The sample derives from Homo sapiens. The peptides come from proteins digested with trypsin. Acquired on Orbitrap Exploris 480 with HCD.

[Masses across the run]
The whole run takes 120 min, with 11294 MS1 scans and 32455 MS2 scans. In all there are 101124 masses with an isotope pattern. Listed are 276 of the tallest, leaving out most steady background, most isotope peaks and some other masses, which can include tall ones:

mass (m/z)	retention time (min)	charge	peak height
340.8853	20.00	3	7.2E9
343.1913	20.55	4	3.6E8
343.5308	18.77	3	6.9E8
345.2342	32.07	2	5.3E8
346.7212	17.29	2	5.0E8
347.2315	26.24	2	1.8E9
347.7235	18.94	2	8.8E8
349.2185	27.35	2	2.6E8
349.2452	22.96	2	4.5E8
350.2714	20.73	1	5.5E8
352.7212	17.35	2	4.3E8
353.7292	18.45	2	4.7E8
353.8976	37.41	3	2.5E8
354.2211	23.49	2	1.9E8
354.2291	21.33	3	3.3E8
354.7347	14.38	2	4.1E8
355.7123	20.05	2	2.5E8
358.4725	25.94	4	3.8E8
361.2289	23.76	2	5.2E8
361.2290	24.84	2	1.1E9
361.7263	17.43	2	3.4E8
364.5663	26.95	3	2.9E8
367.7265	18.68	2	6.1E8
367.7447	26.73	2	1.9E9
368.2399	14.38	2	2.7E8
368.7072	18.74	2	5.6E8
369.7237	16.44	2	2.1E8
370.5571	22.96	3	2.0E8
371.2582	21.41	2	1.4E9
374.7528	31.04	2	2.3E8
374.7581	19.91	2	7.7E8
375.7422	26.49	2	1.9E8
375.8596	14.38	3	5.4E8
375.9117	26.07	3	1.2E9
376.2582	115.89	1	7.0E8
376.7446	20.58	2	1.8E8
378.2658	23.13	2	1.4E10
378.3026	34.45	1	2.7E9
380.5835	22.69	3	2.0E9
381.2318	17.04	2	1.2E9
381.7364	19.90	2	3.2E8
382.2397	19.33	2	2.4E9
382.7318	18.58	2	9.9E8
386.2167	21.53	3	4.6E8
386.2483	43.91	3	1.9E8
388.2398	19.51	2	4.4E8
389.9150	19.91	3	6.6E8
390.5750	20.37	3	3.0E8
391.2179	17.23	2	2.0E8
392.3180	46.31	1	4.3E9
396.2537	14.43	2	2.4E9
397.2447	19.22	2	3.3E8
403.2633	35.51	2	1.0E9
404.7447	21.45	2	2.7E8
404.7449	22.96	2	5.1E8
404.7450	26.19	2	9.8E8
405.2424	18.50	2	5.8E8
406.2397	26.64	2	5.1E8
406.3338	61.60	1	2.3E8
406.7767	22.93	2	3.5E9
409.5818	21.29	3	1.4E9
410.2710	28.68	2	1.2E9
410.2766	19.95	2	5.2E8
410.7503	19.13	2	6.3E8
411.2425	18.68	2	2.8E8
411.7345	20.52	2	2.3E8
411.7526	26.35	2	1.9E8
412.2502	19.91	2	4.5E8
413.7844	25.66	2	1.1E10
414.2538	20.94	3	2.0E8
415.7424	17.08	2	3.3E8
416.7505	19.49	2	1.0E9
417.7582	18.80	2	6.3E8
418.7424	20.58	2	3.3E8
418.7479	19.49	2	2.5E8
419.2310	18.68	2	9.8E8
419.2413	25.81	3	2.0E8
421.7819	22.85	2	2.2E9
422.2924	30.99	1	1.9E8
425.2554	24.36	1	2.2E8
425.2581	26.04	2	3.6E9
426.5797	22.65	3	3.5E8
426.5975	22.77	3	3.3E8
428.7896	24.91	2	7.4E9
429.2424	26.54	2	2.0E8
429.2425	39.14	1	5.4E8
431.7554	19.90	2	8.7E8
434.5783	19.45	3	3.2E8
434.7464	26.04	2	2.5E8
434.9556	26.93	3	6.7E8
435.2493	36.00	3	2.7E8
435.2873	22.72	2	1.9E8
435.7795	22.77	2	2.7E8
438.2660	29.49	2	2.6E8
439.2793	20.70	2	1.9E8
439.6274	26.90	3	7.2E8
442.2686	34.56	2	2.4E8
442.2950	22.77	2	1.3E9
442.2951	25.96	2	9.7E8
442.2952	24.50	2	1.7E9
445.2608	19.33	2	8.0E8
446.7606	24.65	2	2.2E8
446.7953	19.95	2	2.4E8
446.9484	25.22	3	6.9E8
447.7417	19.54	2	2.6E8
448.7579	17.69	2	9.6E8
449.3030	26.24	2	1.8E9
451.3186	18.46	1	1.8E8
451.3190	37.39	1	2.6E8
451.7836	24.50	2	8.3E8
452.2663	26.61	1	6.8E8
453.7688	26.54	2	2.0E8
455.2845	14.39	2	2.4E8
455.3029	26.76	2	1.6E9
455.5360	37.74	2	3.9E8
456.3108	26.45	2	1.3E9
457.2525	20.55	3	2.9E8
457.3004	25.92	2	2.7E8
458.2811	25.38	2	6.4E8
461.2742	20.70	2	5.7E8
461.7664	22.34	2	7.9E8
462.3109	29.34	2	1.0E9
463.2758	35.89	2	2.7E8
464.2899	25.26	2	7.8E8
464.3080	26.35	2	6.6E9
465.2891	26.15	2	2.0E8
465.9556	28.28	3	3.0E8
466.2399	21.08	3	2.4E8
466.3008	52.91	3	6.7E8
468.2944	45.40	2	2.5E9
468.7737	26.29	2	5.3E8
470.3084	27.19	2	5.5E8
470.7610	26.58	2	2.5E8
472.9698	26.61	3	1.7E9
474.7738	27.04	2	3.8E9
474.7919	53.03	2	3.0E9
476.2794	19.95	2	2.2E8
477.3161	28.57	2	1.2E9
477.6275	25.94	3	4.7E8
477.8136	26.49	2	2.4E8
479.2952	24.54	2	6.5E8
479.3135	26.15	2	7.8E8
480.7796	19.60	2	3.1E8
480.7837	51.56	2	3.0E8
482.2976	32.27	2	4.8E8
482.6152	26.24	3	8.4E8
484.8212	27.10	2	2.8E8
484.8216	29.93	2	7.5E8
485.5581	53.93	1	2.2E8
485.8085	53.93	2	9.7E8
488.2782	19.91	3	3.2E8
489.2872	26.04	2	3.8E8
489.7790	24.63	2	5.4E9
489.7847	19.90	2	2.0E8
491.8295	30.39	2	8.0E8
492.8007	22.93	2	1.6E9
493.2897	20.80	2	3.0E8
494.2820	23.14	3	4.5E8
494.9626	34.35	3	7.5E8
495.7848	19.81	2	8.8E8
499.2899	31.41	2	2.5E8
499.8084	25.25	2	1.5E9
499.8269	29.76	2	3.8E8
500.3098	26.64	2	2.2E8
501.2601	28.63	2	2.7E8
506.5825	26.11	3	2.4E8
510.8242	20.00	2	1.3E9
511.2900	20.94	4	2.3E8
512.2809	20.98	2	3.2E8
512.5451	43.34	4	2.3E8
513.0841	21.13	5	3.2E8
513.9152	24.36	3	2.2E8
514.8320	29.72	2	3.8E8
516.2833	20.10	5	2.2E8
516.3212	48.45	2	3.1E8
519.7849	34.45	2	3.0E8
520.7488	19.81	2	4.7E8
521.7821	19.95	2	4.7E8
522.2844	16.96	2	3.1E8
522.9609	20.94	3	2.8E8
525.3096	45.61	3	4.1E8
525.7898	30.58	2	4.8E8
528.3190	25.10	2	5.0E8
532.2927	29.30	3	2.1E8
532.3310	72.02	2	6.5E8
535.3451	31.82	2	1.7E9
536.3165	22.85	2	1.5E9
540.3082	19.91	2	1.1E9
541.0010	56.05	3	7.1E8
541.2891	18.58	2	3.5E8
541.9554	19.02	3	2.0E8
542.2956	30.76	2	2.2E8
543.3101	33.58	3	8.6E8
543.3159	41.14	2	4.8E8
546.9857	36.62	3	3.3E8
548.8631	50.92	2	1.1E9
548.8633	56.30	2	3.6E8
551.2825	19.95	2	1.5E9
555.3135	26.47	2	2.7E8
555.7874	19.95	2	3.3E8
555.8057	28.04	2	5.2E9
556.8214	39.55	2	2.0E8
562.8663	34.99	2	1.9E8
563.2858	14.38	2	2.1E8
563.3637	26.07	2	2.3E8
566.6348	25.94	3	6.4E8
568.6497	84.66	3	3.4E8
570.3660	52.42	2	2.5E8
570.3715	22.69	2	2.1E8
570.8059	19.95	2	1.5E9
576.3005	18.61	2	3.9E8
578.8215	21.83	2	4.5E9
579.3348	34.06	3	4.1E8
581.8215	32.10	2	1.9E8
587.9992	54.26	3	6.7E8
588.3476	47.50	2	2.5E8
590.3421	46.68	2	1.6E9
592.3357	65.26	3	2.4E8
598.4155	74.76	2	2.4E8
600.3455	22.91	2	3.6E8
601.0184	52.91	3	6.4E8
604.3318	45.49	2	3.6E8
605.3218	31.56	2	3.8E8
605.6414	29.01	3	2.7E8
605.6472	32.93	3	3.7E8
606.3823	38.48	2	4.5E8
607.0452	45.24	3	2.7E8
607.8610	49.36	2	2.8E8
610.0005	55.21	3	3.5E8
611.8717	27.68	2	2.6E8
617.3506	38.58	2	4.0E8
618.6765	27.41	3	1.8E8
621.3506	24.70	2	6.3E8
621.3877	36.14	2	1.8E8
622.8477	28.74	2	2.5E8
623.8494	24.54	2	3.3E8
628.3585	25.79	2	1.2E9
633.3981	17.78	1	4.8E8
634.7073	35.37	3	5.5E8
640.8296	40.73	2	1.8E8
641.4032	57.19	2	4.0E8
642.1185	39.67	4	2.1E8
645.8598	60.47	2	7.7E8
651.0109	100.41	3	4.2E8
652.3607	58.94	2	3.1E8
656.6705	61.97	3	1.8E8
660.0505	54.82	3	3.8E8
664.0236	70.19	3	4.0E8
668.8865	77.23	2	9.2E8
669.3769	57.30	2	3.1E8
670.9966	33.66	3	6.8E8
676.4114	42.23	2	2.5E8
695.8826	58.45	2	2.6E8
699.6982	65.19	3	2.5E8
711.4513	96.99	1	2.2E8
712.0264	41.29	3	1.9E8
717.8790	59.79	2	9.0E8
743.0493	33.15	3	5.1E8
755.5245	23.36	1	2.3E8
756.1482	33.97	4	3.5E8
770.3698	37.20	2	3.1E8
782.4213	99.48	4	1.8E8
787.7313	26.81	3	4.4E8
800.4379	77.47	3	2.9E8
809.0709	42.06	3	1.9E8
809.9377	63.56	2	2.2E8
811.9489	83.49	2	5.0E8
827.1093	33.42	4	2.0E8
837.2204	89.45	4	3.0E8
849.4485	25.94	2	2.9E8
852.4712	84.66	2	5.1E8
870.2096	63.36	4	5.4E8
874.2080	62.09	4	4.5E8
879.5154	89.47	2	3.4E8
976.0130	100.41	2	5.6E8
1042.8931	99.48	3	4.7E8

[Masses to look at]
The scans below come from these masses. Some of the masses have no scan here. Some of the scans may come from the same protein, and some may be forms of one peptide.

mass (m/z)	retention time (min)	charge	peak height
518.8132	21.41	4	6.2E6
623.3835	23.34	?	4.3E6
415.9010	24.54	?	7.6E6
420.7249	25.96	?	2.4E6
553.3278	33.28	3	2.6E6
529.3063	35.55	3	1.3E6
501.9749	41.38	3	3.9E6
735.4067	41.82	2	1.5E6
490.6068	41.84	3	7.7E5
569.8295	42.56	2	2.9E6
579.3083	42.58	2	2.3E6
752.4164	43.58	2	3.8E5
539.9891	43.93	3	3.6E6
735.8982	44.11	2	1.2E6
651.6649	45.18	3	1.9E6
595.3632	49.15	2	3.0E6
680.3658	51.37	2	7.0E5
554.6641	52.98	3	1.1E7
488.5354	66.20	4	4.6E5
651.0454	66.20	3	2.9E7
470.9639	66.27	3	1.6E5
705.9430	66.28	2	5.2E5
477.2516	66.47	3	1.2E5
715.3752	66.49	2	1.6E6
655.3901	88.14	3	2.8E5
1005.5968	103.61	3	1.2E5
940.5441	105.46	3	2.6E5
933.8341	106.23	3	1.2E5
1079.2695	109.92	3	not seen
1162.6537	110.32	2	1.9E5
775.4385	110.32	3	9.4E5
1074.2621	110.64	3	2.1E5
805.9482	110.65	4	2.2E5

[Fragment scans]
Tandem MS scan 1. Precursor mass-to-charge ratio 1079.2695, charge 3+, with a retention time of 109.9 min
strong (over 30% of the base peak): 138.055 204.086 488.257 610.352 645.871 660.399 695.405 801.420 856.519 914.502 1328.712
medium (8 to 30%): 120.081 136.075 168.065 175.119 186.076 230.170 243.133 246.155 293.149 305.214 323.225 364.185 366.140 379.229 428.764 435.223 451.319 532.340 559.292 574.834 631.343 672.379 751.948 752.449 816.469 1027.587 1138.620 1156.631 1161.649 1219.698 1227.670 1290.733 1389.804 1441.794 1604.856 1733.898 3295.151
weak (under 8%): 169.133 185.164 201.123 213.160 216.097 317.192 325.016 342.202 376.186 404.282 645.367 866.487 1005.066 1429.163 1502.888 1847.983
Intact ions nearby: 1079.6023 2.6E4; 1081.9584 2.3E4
Putative peptide: no reliable match

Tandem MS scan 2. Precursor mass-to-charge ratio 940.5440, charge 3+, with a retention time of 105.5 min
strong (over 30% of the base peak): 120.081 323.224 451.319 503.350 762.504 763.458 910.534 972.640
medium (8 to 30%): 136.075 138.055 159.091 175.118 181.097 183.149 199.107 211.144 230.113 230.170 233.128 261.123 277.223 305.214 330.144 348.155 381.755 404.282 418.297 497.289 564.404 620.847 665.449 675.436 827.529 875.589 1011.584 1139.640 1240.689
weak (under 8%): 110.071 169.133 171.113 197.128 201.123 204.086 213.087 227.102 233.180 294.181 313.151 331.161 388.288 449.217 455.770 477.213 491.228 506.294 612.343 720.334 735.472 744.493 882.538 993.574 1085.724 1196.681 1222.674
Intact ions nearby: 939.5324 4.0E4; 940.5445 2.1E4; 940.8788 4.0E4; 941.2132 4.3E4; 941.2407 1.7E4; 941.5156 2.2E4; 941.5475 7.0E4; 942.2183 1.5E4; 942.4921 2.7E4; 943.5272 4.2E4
Putative peptide: [TMTpro]-VVPYFTQTPYSFLPLPTIK[TMTpro], 0.99
Source protein: Basement membrane-specific heparan sulfate proteoglycan core protein (HSPG2, P98160)
Peak labels:
451.32 y(1)
564.40 y(2)
665.45 y(3)
762.50 y(4)
381.76 y(4)++
875.59 y(5)
972.64 y(6)
1085.72 y(7)
404.28 b(1)
503.35 b(2)
910.53 b(5)
1011.58 b(6)
1139.64 b(7)
1240.69 b(8)
744.49 y(4)-H2O
993.57 b(6)-H2O
1222.67 b(8)-H2O
882.54 a(5)
169.13 int(VP-CO)
171.11 int(TP-CO)
181.10 int(TP-H2O)
183.15 int(LP-CO)
197.13 int(VP)
199.11 int(TP)
211.14 int(LP)
230.11 int(TQ)
233.13 int(PY-CO)
261.12 int(PY)
313.15 int(TQT-H2O)
330.14 int(PYS-H2O)
331.16 int(TQT)
348.16 int(PYS)
120.08 imm F
136.08 imm Y
305.21 tag ion

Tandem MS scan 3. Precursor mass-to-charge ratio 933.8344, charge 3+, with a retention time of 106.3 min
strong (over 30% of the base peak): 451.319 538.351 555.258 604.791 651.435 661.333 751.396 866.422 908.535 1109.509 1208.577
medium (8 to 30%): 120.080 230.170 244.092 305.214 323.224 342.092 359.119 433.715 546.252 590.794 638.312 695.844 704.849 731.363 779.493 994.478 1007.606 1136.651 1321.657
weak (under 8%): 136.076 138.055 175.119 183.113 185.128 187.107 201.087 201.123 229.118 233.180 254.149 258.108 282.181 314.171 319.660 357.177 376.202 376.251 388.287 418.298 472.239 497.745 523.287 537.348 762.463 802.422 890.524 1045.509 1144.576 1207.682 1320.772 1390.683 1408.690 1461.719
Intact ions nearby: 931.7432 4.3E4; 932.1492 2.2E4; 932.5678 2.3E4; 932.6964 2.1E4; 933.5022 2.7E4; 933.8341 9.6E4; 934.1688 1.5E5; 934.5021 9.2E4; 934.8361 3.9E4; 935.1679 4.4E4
Putative peptide: [TMTpro]-AM[Oxidation]DLDQDVLSALAEVEQLSK[TMTpro], 0.99
Source protein: Laminin subunit beta-1 (LAMB1, P07942)
Peak labels:
451.32 y(1)
538.35 y(2)
651.44 y(3)
779.49 y(4)
908.54 y(5)
1007.61 y(6)
1136.65 y(7)
1207.68 y(8)
1320.77 y(9)
376.25 b(1)
523.29 b(2)
638.31 b(3)
751.40 b(4)
866.42 b(5)
994.48 b(6)
1109.51 b(7)
1208.58 b(8)
1321.66 b(9)
1408.69 b(10)
762.46 y(4)-NH3
890.52 y(5)-H2O
802.42 b(5)-CH4SO
1045.51 b(7)-CH4SO
1144.58 b(8)-CH4SO
1390.68 b(10)-H2O
1461.72 b(11)-H2O
183.11 int(LS-H2O)
185.13 int(AL)
201.09 int(AE)
201.12 int(LS)
229.12 int(DL)
244.09 int(DQ)
258.11 int(EQ)
314.17 int(LAE)
357.18 int(LDQ)
359.12 int(DQD)
305.21 tag ion

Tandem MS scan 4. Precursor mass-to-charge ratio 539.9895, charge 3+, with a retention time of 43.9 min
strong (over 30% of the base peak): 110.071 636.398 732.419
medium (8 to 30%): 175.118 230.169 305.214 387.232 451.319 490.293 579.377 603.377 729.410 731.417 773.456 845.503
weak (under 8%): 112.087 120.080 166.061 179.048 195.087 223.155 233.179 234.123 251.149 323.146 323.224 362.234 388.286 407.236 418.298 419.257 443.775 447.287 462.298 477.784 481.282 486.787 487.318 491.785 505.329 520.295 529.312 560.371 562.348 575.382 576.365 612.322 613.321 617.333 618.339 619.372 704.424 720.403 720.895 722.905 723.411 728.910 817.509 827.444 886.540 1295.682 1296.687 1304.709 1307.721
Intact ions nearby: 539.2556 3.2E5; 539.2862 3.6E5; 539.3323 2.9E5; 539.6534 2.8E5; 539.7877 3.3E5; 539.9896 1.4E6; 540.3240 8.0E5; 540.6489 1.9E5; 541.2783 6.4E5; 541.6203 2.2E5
Putative peptide: [TMTpro]-GGALELHGQK[TMTpro], 0.99
Source protein: Cell migration-inducing and hyaluronan-binding protein (CEMIP, Q8WUJ3)
Peak labels:
451.32 y(1)
579.38 y(2)
636.40 y(3)
773.46 y(4)
387.23 y(4)++
886.54 y(5)
443.78 y(5)++
362.23 b(1)
419.26 b(2)
490.29 b(3)
603.38 b(4)
732.42 b(5)
845.50 b(6)
491.79 b(7)++
520.30 b(8)++
562.35 y(2)-NH3
619.37 y(3)-NH3
462.30 a(3)
575.38 a(4)
704.42 a(5)
817.51 a(6)
195.09 int(HG)
223.16 int(LH-CO)
251.15 int(LH)
323.15 int(HGQ)
110.07 imm H
305.21 tag ion

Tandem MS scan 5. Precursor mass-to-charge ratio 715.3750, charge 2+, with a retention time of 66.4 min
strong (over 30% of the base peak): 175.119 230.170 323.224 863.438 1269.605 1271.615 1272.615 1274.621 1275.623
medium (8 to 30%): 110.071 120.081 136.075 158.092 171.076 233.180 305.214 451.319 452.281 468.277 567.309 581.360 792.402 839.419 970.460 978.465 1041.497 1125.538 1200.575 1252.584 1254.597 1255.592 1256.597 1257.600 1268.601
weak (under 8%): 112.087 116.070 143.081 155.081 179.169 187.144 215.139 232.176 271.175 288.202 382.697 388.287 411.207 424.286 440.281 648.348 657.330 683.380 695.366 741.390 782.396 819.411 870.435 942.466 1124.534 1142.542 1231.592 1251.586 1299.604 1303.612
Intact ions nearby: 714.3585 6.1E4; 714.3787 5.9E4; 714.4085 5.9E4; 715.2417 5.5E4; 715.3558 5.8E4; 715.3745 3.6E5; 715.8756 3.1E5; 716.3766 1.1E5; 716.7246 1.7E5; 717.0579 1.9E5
Putative peptide: [TMTpro]-FDAGSGMATIR, 0.99
Source protein: Basement membrane-specific heparan sulfate proteoglycan core protein (HSPG2, P98160)
Peak labels:
175.12 y(1)
288.20 y(2)
648.35 y(6)
792.40 y(8)
863.44 y(9)
978.47 y(10)
452.28 b(1)
567.31 b(2)
695.37 b(4)
782.40 b(5)
839.42 b(6)
970.46 b(7)
1041.50 b(8)
1142.54 b(9)
158.09 y(1)-NH3
271.18 y(2)-NH3
1124.53 b(9)-H2O
424.29 a(1)
942.47 a(7)
112.09 imm R-NH3
120.08 imm F
305.21 tag ion

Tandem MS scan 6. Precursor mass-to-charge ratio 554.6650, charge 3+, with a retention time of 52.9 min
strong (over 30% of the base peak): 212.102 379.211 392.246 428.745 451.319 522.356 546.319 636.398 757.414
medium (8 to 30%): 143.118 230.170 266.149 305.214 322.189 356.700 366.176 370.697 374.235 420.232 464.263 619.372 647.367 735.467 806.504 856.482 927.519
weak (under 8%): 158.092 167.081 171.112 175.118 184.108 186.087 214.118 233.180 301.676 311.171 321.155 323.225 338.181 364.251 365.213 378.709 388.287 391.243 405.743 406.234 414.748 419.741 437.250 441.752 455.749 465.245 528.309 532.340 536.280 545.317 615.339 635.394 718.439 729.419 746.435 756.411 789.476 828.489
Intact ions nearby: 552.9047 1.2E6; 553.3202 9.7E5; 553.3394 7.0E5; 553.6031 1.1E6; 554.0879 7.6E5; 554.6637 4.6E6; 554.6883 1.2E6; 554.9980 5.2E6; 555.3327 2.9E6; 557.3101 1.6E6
Putative peptide: [TMTpro]-SPGPNVAVNAK[TMTpro], 0.99
Source protein: Basement membrane-specific heparan sulfate proteoglycan core protein (HSPG2, P98160)
Peak labels:
451.32 y(1)
522.36 y(2)
636.40 y(3)
735.47 y(4)
806.50 y(5)
392.25 b(1)
546.32 b(3)
757.41 b(5)
856.48 b(6)
927.52 b(7)
619.37 y(3)-NH3
718.44 y(4)-NH3
789.48 y(5)-NH3
528.31 b(3)-H2O
364.25 a(1)
729.42 a(5)
828.49 a(6)
143.12 int(VA-CO)
158.09 int(NA-CO)
171.11 int(VA)
184.11 int(PN-CO)
186.09 int(NA)
212.10 int(PN)
214.12 int(NV)
311.17 int(PNV)
366.18 int(PGPN)
465.25 int(PGPNV)
536.28 int(PGPNVA)
305.21 tag ion

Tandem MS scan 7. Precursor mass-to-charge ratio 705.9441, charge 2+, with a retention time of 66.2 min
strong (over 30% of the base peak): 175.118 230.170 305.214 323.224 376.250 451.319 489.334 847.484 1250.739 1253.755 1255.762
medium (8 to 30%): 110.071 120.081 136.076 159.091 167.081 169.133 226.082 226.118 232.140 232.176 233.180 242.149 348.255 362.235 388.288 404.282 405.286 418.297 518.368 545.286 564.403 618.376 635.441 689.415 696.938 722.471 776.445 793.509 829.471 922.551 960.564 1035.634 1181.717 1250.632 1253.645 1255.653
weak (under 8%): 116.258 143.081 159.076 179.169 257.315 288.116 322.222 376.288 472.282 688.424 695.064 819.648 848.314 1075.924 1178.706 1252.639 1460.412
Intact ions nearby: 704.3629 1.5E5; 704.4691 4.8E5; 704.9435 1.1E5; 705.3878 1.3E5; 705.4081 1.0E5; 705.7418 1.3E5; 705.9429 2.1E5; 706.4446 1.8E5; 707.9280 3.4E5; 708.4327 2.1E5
Putative peptide: [TMTpro]-ALQ[Deamidated]ASALK[TMTpro], 0.99
Source protein: Fructose-bisphosphate aldolase A (ALDOA, P04075)
Peak labels:
451.32 y(1)
564.40 y(2)
635.44 y(3)
722.47 y(4)
793.51 y(5)
922.55 y(6)
1035.63 y(7)
376.25 b(1)
489.33 b(2)
618.38 b(3)
689.42 b(4)
776.45 b(5)
847.48 b(6)
960.56 b(7)
829.47 b(6)-H2O
348.26 a(1)
696.94 prec-H2O++
288.12 int(Q[Deamidated]AS)
305.21 tag ion

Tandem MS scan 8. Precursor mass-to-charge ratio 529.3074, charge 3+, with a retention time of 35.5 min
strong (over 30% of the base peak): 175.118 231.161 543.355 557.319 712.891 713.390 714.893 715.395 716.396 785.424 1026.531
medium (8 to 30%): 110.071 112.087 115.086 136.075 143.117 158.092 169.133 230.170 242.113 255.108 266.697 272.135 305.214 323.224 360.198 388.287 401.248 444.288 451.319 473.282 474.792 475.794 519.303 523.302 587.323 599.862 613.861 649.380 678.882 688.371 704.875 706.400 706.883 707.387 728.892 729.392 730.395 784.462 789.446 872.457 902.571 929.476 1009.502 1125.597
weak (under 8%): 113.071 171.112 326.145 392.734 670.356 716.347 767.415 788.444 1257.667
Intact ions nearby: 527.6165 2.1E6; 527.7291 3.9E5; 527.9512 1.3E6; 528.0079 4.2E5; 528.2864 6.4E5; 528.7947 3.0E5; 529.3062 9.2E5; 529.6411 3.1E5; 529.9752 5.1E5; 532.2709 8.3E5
Putative peptide: [TMTpro]-RVPGSPTNLANR, 0.99
Source protein: Basement membrane-specific heparan sulfate proteoglycan core protein (HSPG2, P98160)
Peak labels:
175.12 y(1)
360.20 y(3)
473.28 y(4)
587.32 y(5)
688.37 y(6)
785.42 y(7)
872.46 y(8)
929.48 y(9)
1026.53 y(10)
1125.60 y(11)
231.16 b(1)++
401.25 b(5)++
557.32 b(8)++
613.86 b(9)++
649.38 b(10)++
706.40 b(11)++
158.09 y(1)-NH3
272.14 y(2)-NH3
670.36 y(6)-H2O
767.42 y(7)-H2O
1009.50 y(10)-NH3
543.36 b(2)-NH3
784.46 b(5)-NH3
392.73 b(5)-NH3++
523.30 prec-H2O+++
242.11 int(PGS)
112.09 imm R-NH3
305.21 tag ion

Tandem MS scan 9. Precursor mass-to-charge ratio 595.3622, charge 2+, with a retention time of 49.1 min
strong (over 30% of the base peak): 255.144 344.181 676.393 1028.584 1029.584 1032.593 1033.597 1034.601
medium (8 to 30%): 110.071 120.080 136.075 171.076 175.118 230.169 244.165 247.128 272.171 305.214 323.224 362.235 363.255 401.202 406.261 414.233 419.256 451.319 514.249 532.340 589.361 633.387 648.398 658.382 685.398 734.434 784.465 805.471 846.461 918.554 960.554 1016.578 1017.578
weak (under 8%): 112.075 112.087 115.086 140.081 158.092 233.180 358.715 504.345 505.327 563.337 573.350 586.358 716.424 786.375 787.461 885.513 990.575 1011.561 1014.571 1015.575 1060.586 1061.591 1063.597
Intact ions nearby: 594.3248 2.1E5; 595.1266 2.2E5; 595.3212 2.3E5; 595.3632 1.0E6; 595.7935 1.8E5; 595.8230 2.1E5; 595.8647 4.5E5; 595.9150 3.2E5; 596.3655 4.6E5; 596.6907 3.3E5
Putative peptide: [TMTpro]-TVGATALPR, 0.99
Source protein: T-complex protein 1 subunit theta (CCT8, P50990)
Peak labels:
175.12 y(1)
272.17 y(2)
685.40 y(7)
784.47 y(8)
406.26 b(1)
505.33 b(2)
633.39 b(4)
734.43 b(5)
805.47 b(6)
918.55 b(7)
158.09 y(1)-NH3
255.14 y(2)-NH3
716.42 b(5)-H2O
787.46 b(6)-H2O
586.36 prec-H2O++
112.09 imm R-NH3
305.21 tag ion

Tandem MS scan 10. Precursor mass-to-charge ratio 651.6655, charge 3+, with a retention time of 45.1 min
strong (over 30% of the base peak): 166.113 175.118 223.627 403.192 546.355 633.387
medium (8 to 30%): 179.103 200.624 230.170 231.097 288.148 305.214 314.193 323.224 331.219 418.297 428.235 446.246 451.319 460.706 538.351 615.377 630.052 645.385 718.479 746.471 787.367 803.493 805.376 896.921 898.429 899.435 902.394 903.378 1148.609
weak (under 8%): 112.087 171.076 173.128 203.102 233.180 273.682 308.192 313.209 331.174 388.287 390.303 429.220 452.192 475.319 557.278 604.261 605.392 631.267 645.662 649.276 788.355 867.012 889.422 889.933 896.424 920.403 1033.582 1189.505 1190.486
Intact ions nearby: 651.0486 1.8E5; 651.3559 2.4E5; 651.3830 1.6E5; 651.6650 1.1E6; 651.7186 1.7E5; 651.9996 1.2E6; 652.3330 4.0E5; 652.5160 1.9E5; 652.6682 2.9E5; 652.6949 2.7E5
Putative peptide: [TMTpro]-LQSIGTEN[Deamidated]TEEN[Deamidated]RR, 0.99
Source protein: Fructose-bisphosphate aldolase A (ALDOA, P04075)
Peak labels:
175.12 y(1)
331.22 y(2)
166.11 y(2)++
446.25 y(3)
223.63 y(3)++
288.15 y(4)++
805.38 y(6)
403.19 y(6)++
920.40 y(7)
460.71 y(7)++
604.26 y(10)++
418.30 b(1)
546.36 b(2)
633.39 b(3)
746.47 b(4)
803.49 b(5)
1033.58 b(7)
1148.61 b(8)
889.93 b(13)++
313.21 y(2)-H2O
314.19 y(2)-NH3
428.24 y(3)-H2O
429.22 y(3)-NH3
557.28 y(4)-H2O
787.37 y(6)-H2O
788.36 y(6)-NH3
902.39 y(7)-H2O
903.38 y(7)-NH3
452.19 y(7)-NH3++
1189.51 y(10)-H2O
1190.49 y(10)-NH3
615.38 b(3)-H2O
390.30 a(1)
605.39 a(3)
718.48 a(4)
645.66 prec-H2O+++
203.10 int(TE-CO)
231.10 int(TE)
112.09 imm R-NH3
305.21 tag ion

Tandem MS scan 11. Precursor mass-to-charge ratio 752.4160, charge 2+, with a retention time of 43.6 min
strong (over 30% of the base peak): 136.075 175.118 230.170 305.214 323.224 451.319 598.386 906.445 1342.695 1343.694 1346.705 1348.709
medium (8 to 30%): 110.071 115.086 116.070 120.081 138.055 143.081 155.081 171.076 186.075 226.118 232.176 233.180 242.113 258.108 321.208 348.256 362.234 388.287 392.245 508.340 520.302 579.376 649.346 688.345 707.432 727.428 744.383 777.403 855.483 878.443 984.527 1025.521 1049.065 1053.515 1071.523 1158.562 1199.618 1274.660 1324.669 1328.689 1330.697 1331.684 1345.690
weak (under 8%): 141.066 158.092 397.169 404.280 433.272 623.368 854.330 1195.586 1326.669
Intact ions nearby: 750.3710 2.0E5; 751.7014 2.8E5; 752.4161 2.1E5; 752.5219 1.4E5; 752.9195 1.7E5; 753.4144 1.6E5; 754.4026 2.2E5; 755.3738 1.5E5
Putative peptide: [TMTpro]-SQEQEFK[TMTpro], 0.99
Source protein: Coiled-coil domain-containing protein 93 (CCDC93, Q567U6)
Peak labels:
451.32 y(1)
598.39 y(2)
727.43 y(3)
855.48 y(4)
984.53 y(5)
392.25 b(1)
520.30 b(2)
649.35 b(3)
777.40 b(4)
906.45 b(5)
1053.52 b(6)
1025.52 a(6)
120.08 imm F
305.21 tag ion

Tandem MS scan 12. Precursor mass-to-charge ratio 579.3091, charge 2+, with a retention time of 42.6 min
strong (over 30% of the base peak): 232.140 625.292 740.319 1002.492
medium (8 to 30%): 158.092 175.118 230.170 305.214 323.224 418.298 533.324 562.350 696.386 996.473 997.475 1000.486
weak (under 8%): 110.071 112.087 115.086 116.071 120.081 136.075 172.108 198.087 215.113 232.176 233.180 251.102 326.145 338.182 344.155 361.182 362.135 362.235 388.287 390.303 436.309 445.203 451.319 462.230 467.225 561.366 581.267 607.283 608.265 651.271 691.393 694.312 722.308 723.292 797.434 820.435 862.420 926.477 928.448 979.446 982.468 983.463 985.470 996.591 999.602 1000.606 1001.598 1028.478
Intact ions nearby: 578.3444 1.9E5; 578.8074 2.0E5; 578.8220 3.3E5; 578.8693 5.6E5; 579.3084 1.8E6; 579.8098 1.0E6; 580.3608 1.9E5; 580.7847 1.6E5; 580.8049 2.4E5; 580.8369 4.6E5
Putative peptide: [TMTpro]-IN[Deamidated]YTEGR, 0.99
Source protein: Glucose-6-phosphate isomerase (GPI, P06744)
Peak labels:
175.12 y(1)
232.14 y(2)
361.18 y(3)
462.23 y(4)
625.29 y(5)
740.32 y(6)
418.30 b(1)
533.32 b(2)
696.39 b(3)
797.43 b(4)
926.48 b(5)
158.09 y(1)-NH3
215.11 y(2)-NH3
344.16 y(3)-NH3
445.20 y(4)-NH3
607.28 y(5)-H2O
608.27 y(5)-NH3
722.31 y(6)-H2O
723.29 y(6)-NH3
390.30 a(1)
112.09 imm R-NH3
136.08 imm Y
305.21 tag ion

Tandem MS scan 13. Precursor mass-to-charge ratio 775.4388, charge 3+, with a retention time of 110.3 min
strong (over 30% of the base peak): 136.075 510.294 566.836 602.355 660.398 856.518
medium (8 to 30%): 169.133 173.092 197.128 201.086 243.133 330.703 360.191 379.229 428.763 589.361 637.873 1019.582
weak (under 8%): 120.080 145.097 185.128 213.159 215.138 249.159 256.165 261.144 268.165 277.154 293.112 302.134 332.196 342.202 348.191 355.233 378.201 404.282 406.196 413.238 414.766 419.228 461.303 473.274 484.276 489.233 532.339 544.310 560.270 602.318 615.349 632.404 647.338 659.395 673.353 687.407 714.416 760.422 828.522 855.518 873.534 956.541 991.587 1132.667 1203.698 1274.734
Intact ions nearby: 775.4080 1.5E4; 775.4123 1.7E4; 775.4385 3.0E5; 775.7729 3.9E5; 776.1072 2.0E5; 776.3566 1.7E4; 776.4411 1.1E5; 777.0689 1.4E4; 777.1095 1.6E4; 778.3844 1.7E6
Putative peptide: [TMTpro]-VGAGAPVYLAAVLEYLTAEI, 0.99
Source protein: Histone H2A type 1-B/E (H2AC4, P04908) (or a close relative)
Peak labels:
261.14 y(2)
404.28 b(1)
461.30 b(2)
532.34 b(3)
589.36 b(4)
660.40 b(5)
856.52 b(7)
1019.58 b(8)
1132.67 b(9)
1203.70 b(10)
1274.73 b(11)
243.13 y(2)-H2O
632.40 a(5)
828.52 a(7)
991.59 a(8)
145.10 int(TA-CO)
169.13 int(PV-CO)
173.09 int(TA)
185.13 int(LA)
197.13 int(PV)
201.09 int(AE)
213.16 int(VL)
215.14 int(LT)
249.16 int(YL-CO)
256.17 int(LAA)
268.17 int(APV)
277.15 int(YL)
293.11 int(EY)
302.13 int(TAE)
342.20 int(VLE)
348.19 int(YLA)
355.23 int(LAAV)
360.19 int(PVY)
378.20 int(YLT)
406.20 int(LEY)
413.24 int(AVLE)
419.23 int(YLAA)
473.27 int(PVYL)
544.31 int(PVYLA)
615.35 int(PVYLAA)
136.08 imm Y

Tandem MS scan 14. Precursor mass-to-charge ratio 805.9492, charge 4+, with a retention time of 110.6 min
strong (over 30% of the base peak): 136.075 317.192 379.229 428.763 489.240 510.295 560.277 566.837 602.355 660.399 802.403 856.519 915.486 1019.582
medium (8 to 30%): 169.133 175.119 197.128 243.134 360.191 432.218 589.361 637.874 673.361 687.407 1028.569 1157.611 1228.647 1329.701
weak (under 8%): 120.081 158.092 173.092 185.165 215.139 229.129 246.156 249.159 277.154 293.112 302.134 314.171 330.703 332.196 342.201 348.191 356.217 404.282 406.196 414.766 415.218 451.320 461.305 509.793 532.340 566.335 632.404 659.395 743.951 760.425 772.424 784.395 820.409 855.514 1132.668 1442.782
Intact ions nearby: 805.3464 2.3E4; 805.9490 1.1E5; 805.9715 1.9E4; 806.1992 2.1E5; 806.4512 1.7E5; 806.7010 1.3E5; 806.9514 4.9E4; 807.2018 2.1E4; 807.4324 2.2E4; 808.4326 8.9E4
Against scan 13, this peptide measures about 896.47 Da heavier. The peaks in common include scan 13's b(1), b(2), b(3), b(4), b(5), b(7), b(8) and b(9). Moved by the same mass: that scan's y(2) to 1157.61 (y(11) here).
Putative peptide: [TMTpro]-VGAGAPVYLAAVLEYLTAEILELAGN[Deamidated]AAR, 0.99
Source protein: Histone H2A type 1-B/E (H2AC4, P04908) (or a close relative)
Peak labels:
175.12 y(1)
246.16 y(2)
317.19 y(3)
432.22 y(4)
489.24 y(5)
560.28 y(6)
673.36 y(7)
802.40 y(8)
915.49 y(9)
1028.57 y(10)
1157.61 y(11)
1228.65 y(12)
1329.70 y(13)
1442.78 y(14)
404.28 b(1)
461.31 b(2)
532.34 b(3)
589.36 b(4)
660.40 b(5)
856.52 b(7)
1019.58 b(8)
1132.67 b(9)
158.09 y(1)-NH3
229.13 y(2)-NH3
784.40 y(8)-H2O
632.40 a(5)
169.13 int(PV-CO)
173.09 int(TA)
197.13 int(PV)
215.14 int(LT)
243.13 int(LE)
249.16 int(YL-CO)
277.15 int(YL)
293.11 int(EY)
302.13 int(TAE)
314.17 int(AEI)
342.20 int(VLE)
348.19 int(YLA)
356.22 int(EIL)
360.19 int(PVY)
406.20 int(LEY)
415.22 int(LTAE)
136.08 imm Y

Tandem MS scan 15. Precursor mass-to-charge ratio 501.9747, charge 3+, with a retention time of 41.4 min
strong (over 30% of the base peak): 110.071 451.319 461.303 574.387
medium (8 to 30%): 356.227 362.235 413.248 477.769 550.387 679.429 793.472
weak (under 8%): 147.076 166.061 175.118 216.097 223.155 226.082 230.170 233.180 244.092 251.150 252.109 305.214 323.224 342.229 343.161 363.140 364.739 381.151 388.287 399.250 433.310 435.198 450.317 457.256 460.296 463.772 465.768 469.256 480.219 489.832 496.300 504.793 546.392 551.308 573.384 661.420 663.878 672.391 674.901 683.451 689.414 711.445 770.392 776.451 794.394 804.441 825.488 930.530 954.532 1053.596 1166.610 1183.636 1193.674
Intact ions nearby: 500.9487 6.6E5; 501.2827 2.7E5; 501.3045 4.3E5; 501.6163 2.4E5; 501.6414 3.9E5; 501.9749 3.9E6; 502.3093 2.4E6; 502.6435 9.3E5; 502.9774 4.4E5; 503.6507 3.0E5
Putative peptide: [TMTpro]-GVLHNEVK[TMTpro], 0.99
Source protein: Proteoglycan 4 (PRG4, Q92954)
Peak labels:
451.32 y(1)
550.39 y(2)
679.43 y(3)
793.47 y(4)
930.53 y(5)
465.77 y(5)++
362.24 b(1)
461.30 b(2)
574.39 b(3)
711.45 b(4)
356.23 b(4)++
825.49 b(5)
413.25 b(5)++
954.53 b(6)
477.77 b(6)++
1053.60 b(7)
661.42 y(3)-H2O
776.45 y(4)-NH3
457.26 y(5)-NH3++
469.26 b(6)-NH3++
433.31 a(2)
546.39 a(3)
683.45 a(4)
496.30 prec-NH3+++
216.10 int(NE-CO)
223.16 int(LH-CO)
226.08 int(NE-H2O)
244.09 int(NE)
251.15 int(LH)
252.11 int(HN)
343.16 int(NEV)
363.14 int(HNE-H2O)
381.15 int(HNE)
480.22 int(HNEV)
110.07 imm H
305.21 tag ion

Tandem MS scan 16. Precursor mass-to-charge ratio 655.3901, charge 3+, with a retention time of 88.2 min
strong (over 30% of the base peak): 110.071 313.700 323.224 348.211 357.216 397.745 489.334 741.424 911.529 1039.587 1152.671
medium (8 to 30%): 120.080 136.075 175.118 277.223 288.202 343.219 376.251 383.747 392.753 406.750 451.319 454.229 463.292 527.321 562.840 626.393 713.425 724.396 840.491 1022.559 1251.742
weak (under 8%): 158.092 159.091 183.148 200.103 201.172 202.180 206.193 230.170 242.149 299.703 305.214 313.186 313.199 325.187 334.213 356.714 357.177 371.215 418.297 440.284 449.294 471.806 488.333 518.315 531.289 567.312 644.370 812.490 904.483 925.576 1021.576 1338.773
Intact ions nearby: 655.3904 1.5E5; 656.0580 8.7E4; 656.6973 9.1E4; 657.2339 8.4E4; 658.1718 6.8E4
Putative peptide: [TMTpro]-ALHSVLQAVPLNELR, 0.99
Source protein: 26S proteasome non-ATPase regulatory subunit 5 (PSMD5, Q16401)
Peak labels:
175.12 y(1)
288.20 y(2)
531.29 y(4)
644.37 y(5)
741.42 y(6)
371.22 y(6)++
840.49 y(7)
911.53 y(8)
1039.59 y(9)
1152.67 y(10)
1251.74 y(11)
1338.77 y(12)
376.25 b(1)
489.33 b(2)
626.39 b(3)
313.70 b(3)++
713.43 b(4)
357.22 b(4)++
812.49 b(5)
406.75 b(5)++
925.58 b(6)
463.29 b(6)++
527.32 b(7)++
562.84 b(8)++
158.09 y(1)-NH3
724.40 y(6)-NH3
1021.58 y(9)-H2O
1022.56 y(9)-NH3
348.21 b(4)-H2O++
397.75 b(5)-H2O++
518.32 b(7)-H2O++
200.10 int(QA)
242.15 int(LQ)
313.19 int(LQA)
325.19 int(PLN)
357.18 int(LNE)
454.23 int(PLNE)
567.31 int(PLNEL)
110.07 imm H
305.21 tag ion

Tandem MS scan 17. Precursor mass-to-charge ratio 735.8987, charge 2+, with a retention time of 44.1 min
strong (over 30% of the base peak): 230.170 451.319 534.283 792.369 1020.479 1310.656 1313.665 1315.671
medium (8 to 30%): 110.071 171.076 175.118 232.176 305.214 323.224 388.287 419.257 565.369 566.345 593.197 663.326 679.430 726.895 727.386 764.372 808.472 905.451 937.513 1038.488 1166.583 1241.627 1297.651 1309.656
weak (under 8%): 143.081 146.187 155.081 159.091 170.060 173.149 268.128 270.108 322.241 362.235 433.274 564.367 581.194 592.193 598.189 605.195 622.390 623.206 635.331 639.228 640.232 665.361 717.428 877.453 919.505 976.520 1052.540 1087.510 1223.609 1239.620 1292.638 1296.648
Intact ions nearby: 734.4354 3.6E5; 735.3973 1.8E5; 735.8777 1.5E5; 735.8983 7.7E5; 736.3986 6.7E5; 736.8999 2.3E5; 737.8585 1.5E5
Putative peptide: [TMTpro]-NDEELN[Deamidated]K[TMTpro], 0.99
Source protein: Histone H2A type 1-B/E (H2AC4, P04908) (or a close relative)
Peak labels:
451.32 y(1)
566.35 y(2)
679.43 y(3)
808.47 y(4)
937.51 y(5)
1052.54 y(6)
419.26 b(1)
534.28 b(2)
663.33 b(3)
792.37 b(4)
905.45 b(5)
1020.48 b(6)
919.51 y(5)-H2O
635.33 a(3)
764.37 a(4)
877.45 a(5)
726.90 prec-H2O++
727.39 prec-NH3++
305.21 tag ion

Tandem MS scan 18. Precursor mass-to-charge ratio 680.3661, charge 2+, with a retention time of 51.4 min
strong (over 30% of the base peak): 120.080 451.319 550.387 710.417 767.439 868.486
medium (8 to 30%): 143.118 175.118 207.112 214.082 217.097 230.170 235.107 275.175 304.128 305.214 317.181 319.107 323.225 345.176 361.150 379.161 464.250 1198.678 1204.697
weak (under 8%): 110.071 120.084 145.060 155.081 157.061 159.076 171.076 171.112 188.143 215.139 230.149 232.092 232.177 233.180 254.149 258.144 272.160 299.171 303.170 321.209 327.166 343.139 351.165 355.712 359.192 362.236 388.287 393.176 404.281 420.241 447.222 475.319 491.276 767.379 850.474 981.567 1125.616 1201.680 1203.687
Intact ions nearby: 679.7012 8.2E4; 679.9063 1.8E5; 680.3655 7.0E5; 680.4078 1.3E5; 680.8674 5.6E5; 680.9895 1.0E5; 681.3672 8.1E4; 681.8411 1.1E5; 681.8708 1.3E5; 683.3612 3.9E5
Putative peptide: FSSGITGC[Carbamidomethyl]VK[TMTpro], 0.99
Source protein: Basement membrane-specific heparan sulfate proteoglycan core protein (HSPG2, P98160)
Peak labels:
451.32 y(1)
550.39 y(2)
710.42 y(3)
767.44 y(4)
868.49 y(5)
981.57 y(6)
1125.62 y(8)
235.11 b(2)
379.16 b(4)
850.47 y(5)-H2O
217.10 b(2)-H2O
304.13 b(3)-H2O
361.15 b(4)-H2O
207.11 a(2)
351.17 a(4)
143.12 int(GI-CO)
145.06 int(SG)
159.08 int(TG)
171.11 int(GI)
214.08 int(SSG-H2O)
215.14 int(IT)
232.09 int(SSG)
254.15 int(GIT-H2O)
258.14 int(SGI)
272.16 int(GIT)
319.11 int(TGC[Carbamidomethyl])
345.18 int(SSGI)
359.19 int(SGIT)
120.08 imm F
305.21 tag ion

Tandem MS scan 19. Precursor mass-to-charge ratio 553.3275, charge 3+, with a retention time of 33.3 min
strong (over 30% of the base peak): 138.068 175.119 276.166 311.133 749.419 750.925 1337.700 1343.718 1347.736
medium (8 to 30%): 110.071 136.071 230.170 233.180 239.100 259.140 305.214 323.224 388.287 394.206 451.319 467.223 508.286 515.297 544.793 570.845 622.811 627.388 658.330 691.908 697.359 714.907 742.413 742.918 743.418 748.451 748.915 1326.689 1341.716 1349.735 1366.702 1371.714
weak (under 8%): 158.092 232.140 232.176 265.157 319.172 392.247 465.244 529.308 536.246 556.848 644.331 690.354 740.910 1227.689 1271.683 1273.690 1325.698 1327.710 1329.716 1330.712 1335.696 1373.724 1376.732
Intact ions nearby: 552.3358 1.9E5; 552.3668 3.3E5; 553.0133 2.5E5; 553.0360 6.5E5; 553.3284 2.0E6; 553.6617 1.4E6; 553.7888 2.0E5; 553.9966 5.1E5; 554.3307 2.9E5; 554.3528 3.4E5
Putative peptide: [TMTpro]-STTNK[TMTpro]LETR, 0.99
Source protein: Plakophilin-1 (PKP1, Q13835)
Peak labels:
175.12 y(1)
276.17 y(2)
392.25 b(1)
570.85 b(5)++
627.39 b(6)++
691.91 b(7)++
158.09 y(1)-NH3
259.14 y(2)-NH3
305.21 tag ion

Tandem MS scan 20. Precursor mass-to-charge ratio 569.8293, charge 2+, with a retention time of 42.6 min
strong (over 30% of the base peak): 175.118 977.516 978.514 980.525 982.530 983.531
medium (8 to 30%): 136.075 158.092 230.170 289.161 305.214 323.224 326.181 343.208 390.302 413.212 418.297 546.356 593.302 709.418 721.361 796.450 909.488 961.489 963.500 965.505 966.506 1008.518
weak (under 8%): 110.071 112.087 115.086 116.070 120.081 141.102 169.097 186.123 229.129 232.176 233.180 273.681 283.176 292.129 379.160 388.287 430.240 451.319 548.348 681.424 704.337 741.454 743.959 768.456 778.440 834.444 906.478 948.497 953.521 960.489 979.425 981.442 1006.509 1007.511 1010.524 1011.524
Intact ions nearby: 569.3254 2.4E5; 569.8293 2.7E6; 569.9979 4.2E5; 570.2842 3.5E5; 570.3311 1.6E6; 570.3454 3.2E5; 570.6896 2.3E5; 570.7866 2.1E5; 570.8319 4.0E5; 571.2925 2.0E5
Putative peptide: [TMTpro]-IQYSPAR, 0.99
Source protein: Proteoglycan 4 (PRG4, Q92954)
Peak labels:
175.12 y(1)
343.21 y(3)
430.24 y(4)
593.30 y(5)
721.36 y(6)
418.30 b(1)
546.36 b(2)
709.42 b(3)
796.45 b(4)
158.09 y(1)-NH3
229.13 y(2)-NH3
326.18 y(3)-NH3
413.21 y(4)-NH3
704.34 y(6)-NH3
778.44 b(4)-H2O
390.30 a(1)
681.42 a(3)
768.46 a(4)
379.16 int(QYS)
112.09 imm R-NH3
136.08 imm Y
305.21 tag ion

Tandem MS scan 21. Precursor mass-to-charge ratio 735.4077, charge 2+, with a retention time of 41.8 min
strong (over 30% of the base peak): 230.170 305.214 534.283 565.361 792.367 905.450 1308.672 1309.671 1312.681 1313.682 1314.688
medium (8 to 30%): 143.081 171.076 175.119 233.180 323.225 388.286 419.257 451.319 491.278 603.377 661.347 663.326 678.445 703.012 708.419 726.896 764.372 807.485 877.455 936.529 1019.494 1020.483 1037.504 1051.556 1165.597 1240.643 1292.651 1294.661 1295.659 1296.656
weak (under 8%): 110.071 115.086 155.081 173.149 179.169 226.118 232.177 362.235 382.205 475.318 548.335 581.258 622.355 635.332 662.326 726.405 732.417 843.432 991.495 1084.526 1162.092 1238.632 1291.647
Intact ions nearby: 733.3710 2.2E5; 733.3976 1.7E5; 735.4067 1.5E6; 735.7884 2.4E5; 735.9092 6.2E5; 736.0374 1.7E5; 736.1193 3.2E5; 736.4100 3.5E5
Against scan 17, this peptide measures about 0.98 Da lighter. Recurring here: that scan's b(1), b(2), b(3), b(4), b(5) and y(1). Shifted by that mass: that scan's b(6) to 1019.49, y(2) to 565.36, y(3) to 678.45, y(4) to 807.49, y(5) to 936.53.
Putative peptide: [TMTpro]-NDEELNK[TMTpro], 0.99
Source protein: Histone H2A type 1-B/E (H2AC4, P04908) (or a close relative)
Peak labels:
451.32 y(1)
565.36 y(2)
678.45 y(3)
807.49 y(4)
936.53 y(5)
1051.56 y(6)
419.26 b(1)
534.28 b(2)
663.33 b(3)
792.37 b(4)
905.45 b(5)
1019.49 b(6)
548.34 y(2)-NH3
635.33 a(3)
764.37 a(4)
877.46 a(5)
991.50 a(6)
726.41 prec-H2O++
726.90 prec-NH3++
305.21 tag ion

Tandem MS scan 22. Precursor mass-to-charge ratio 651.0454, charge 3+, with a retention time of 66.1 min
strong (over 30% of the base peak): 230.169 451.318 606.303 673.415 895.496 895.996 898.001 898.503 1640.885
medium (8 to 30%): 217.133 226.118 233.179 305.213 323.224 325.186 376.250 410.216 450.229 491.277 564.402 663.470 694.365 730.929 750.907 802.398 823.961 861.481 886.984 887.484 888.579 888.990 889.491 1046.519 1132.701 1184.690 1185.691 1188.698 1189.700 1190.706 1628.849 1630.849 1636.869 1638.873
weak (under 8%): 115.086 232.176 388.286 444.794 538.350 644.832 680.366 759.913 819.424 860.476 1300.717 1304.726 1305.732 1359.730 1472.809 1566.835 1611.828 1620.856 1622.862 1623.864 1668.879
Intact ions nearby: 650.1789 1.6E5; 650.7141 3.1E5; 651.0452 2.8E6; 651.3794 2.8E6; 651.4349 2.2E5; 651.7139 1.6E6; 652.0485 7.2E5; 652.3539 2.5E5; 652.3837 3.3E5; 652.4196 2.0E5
Putative peptide: [TMTpro]-ADDGRPFPQVIK[TMTpro], 0.99
Source protein: Fructose-bisphosphate aldolase A (ALDOA, P04075)
Peak labels:
451.32 y(1)
564.40 y(2)
663.47 y(3)
888.58 y(5)
444.79 y(5)++
1132.70 y(7)
673.42 y(9)++
730.93 y(10)++
376.25 b(1)
491.28 b(2)
606.30 b(3)
819.42 b(5)
410.22 b(5)++
644.83 b(9)++
694.37 b(10)++
750.91 b(11)++
802.40 b(5)-NH3
450.23 b(6)-NH3++
1046.52 b(7)-NH3
325.19 int(PQV)
305.21 tag ion

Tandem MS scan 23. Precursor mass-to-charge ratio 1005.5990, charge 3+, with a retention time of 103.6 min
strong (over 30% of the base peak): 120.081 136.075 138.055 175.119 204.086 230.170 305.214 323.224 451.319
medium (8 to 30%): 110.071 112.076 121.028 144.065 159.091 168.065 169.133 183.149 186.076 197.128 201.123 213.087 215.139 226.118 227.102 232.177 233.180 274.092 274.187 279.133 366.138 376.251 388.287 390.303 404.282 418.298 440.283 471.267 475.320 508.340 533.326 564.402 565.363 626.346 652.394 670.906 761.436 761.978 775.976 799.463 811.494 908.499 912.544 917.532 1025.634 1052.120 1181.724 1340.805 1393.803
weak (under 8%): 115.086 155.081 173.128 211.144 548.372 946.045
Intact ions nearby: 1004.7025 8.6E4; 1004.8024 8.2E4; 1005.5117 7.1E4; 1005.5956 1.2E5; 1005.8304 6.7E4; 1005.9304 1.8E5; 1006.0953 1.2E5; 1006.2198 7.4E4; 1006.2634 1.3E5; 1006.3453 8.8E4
Putative peptide: [TMTpro]-LDVEFK[TMTpro]PLAPDGVLLFSGGK[TMTpro], 0.99
Source protein: Basement membrane-specific heparan sulfate proteoglycan core protein (HSPG2, P98160)
Peak labels:
451.32 y(1)
508.34 y(2)
565.36 y(3)
652.39 y(4)
799.46 y(5)
912.54 y(6)
1025.63 y(7)
1181.72 y(9)
1393.80 y(11)
418.30 b(1)
533.33 b(2)
761.44 b(4)
908.50 b(5)
1340.81 b(6)
670.91 b(6)++
775.98 b(8)++
811.49 b(9)++
917.53 b(11)++
946.05 b(12)++
1052.12 b(14)++
390.30 a(1)
120.08 imm F
305.21 tag ion

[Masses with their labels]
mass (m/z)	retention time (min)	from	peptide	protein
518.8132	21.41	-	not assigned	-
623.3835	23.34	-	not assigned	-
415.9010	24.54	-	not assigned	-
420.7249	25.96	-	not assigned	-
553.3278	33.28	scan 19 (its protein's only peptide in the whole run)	[TMTpro]-STTNK[TMTpro]LETR	PKP1 (rests on one peptide)
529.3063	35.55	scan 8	[TMTpro]-RVPGSPTNLANR	HSPG2
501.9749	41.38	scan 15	[TMTpro]-GVLHNEVK[TMTpro]	PRG4
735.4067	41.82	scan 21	[TMTpro]-NDEELNK[TMTpro]	H2AC4 (or a close relative)
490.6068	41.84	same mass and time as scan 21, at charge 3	[TMTpro]-NDEELNK[TMTpro]	H2AC4 (or a close relative)
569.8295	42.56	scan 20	[TMTpro]-IQYSPAR	PRG4
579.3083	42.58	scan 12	[TMTpro]-IN[Deamidated]YTEGR	GPI
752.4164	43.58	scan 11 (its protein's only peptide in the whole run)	[TMTpro]-SQEQEFK[TMTpro]	CCDC93 (rests on one peptide)
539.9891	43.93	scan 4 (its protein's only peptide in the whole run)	[TMTpro]-GGALELHGQK[TMTpro]	CEMIP (rests on one peptide)
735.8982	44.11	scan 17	[TMTpro]-NDEELN[Deamidated]K[TMTpro]	H2AC4 (or a close relative)
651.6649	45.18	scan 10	[TMTpro]-LQSIGTEN[Deamidated]TEEN[Deamidated]RR	ALDOA
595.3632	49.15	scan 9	[TMTpro]-TVGATALPR	CCT8
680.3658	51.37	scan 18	FSSGITGC[Carbamidomethyl]VK[TMTpro]	HSPG2
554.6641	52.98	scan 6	[TMTpro]-SPGPNVAVNAK[TMTpro]	HSPG2
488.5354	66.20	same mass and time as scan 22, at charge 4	[TMTpro]-ADDGRPFPQVIK[TMTpro]	ALDOA
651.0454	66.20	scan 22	[TMTpro]-ADDGRPFPQVIK[TMTpro]	ALDOA
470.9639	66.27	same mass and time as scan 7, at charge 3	[TMTpro]-ALQ[Deamidated]ASALK[TMTpro]	ALDOA
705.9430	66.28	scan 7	[TMTpro]-ALQ[Deamidated]ASALK[TMTpro]	ALDOA
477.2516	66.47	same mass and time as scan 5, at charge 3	[TMTpro]-FDAGSGMATIR	HSPG2
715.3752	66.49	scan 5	[TMTpro]-FDAGSGMATIR	HSPG2
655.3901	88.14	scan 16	[TMTpro]-ALHSVLQAVPLNELR	PSMD5
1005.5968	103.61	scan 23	[TMTpro]-LDVEFK[TMTpro]PLAPDGVLLFSGGK[TMTpro]	HSPG2
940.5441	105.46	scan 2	[TMTpro]-VVPYFTQTPYSFLPLPTIK[TMTpro]	HSPG2
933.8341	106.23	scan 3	[TMTpro]-AM[Oxidation]DLDQDVLSALAEVEQLSK[TMTpro]	LAMB1
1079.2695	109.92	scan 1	not assigned	-
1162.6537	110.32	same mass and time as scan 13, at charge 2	[TMTpro]-VGAGAPVYLAAVLEYLTAEI	H2AC4 (or a close relative)
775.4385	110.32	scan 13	[TMTpro]-VGAGAPVYLAAVLEYLTAEI	H2AC4 (or a close relative)
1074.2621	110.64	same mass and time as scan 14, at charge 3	[TMTpro]-VGAGAPVYLAAVLEYLTAEILELAGN[Deamidated]AAR	H2AC4 (or a close relative)
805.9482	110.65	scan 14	[TMTpro]-VGAGAPVYLAAVLEYLTAEILELAGN[Deamidated]AAR	H2AC4 (or a close relative)

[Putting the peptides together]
- Scans 2, 5, 6, 8, 18 and 23: 6 peptides of Basement membrane-specific heparan sulfate proteoglycan core protein (HSPG2, P98160). These scans cover residues 3662-3680, 3708-3719, 3737-3747, 3953-3972, 4319-4329 and 4348-4357 of its 4391 residues.
- Scans 7, 10 and 22: 3 peptides of Fructose-bisphosphate aldolase A (ALDOA, P04075). These scans cover residues 44-57, 88-99 and 305-312 of its 364 residues.
- Scans 13, 14, 17 and 21: 3 peptides of Histone H2A type 1-B/E (H2AC4, P04908). These scans cover residues 44-72 and 90-96 of its 130 residues. Each could also come from a close relative.
- Scans 15 and 20: 2 peptides of Proteoglycan 4 (PRG4, Q92954). These scans cover residues 1318-1324 and 1331-1338 of its 1404 residues.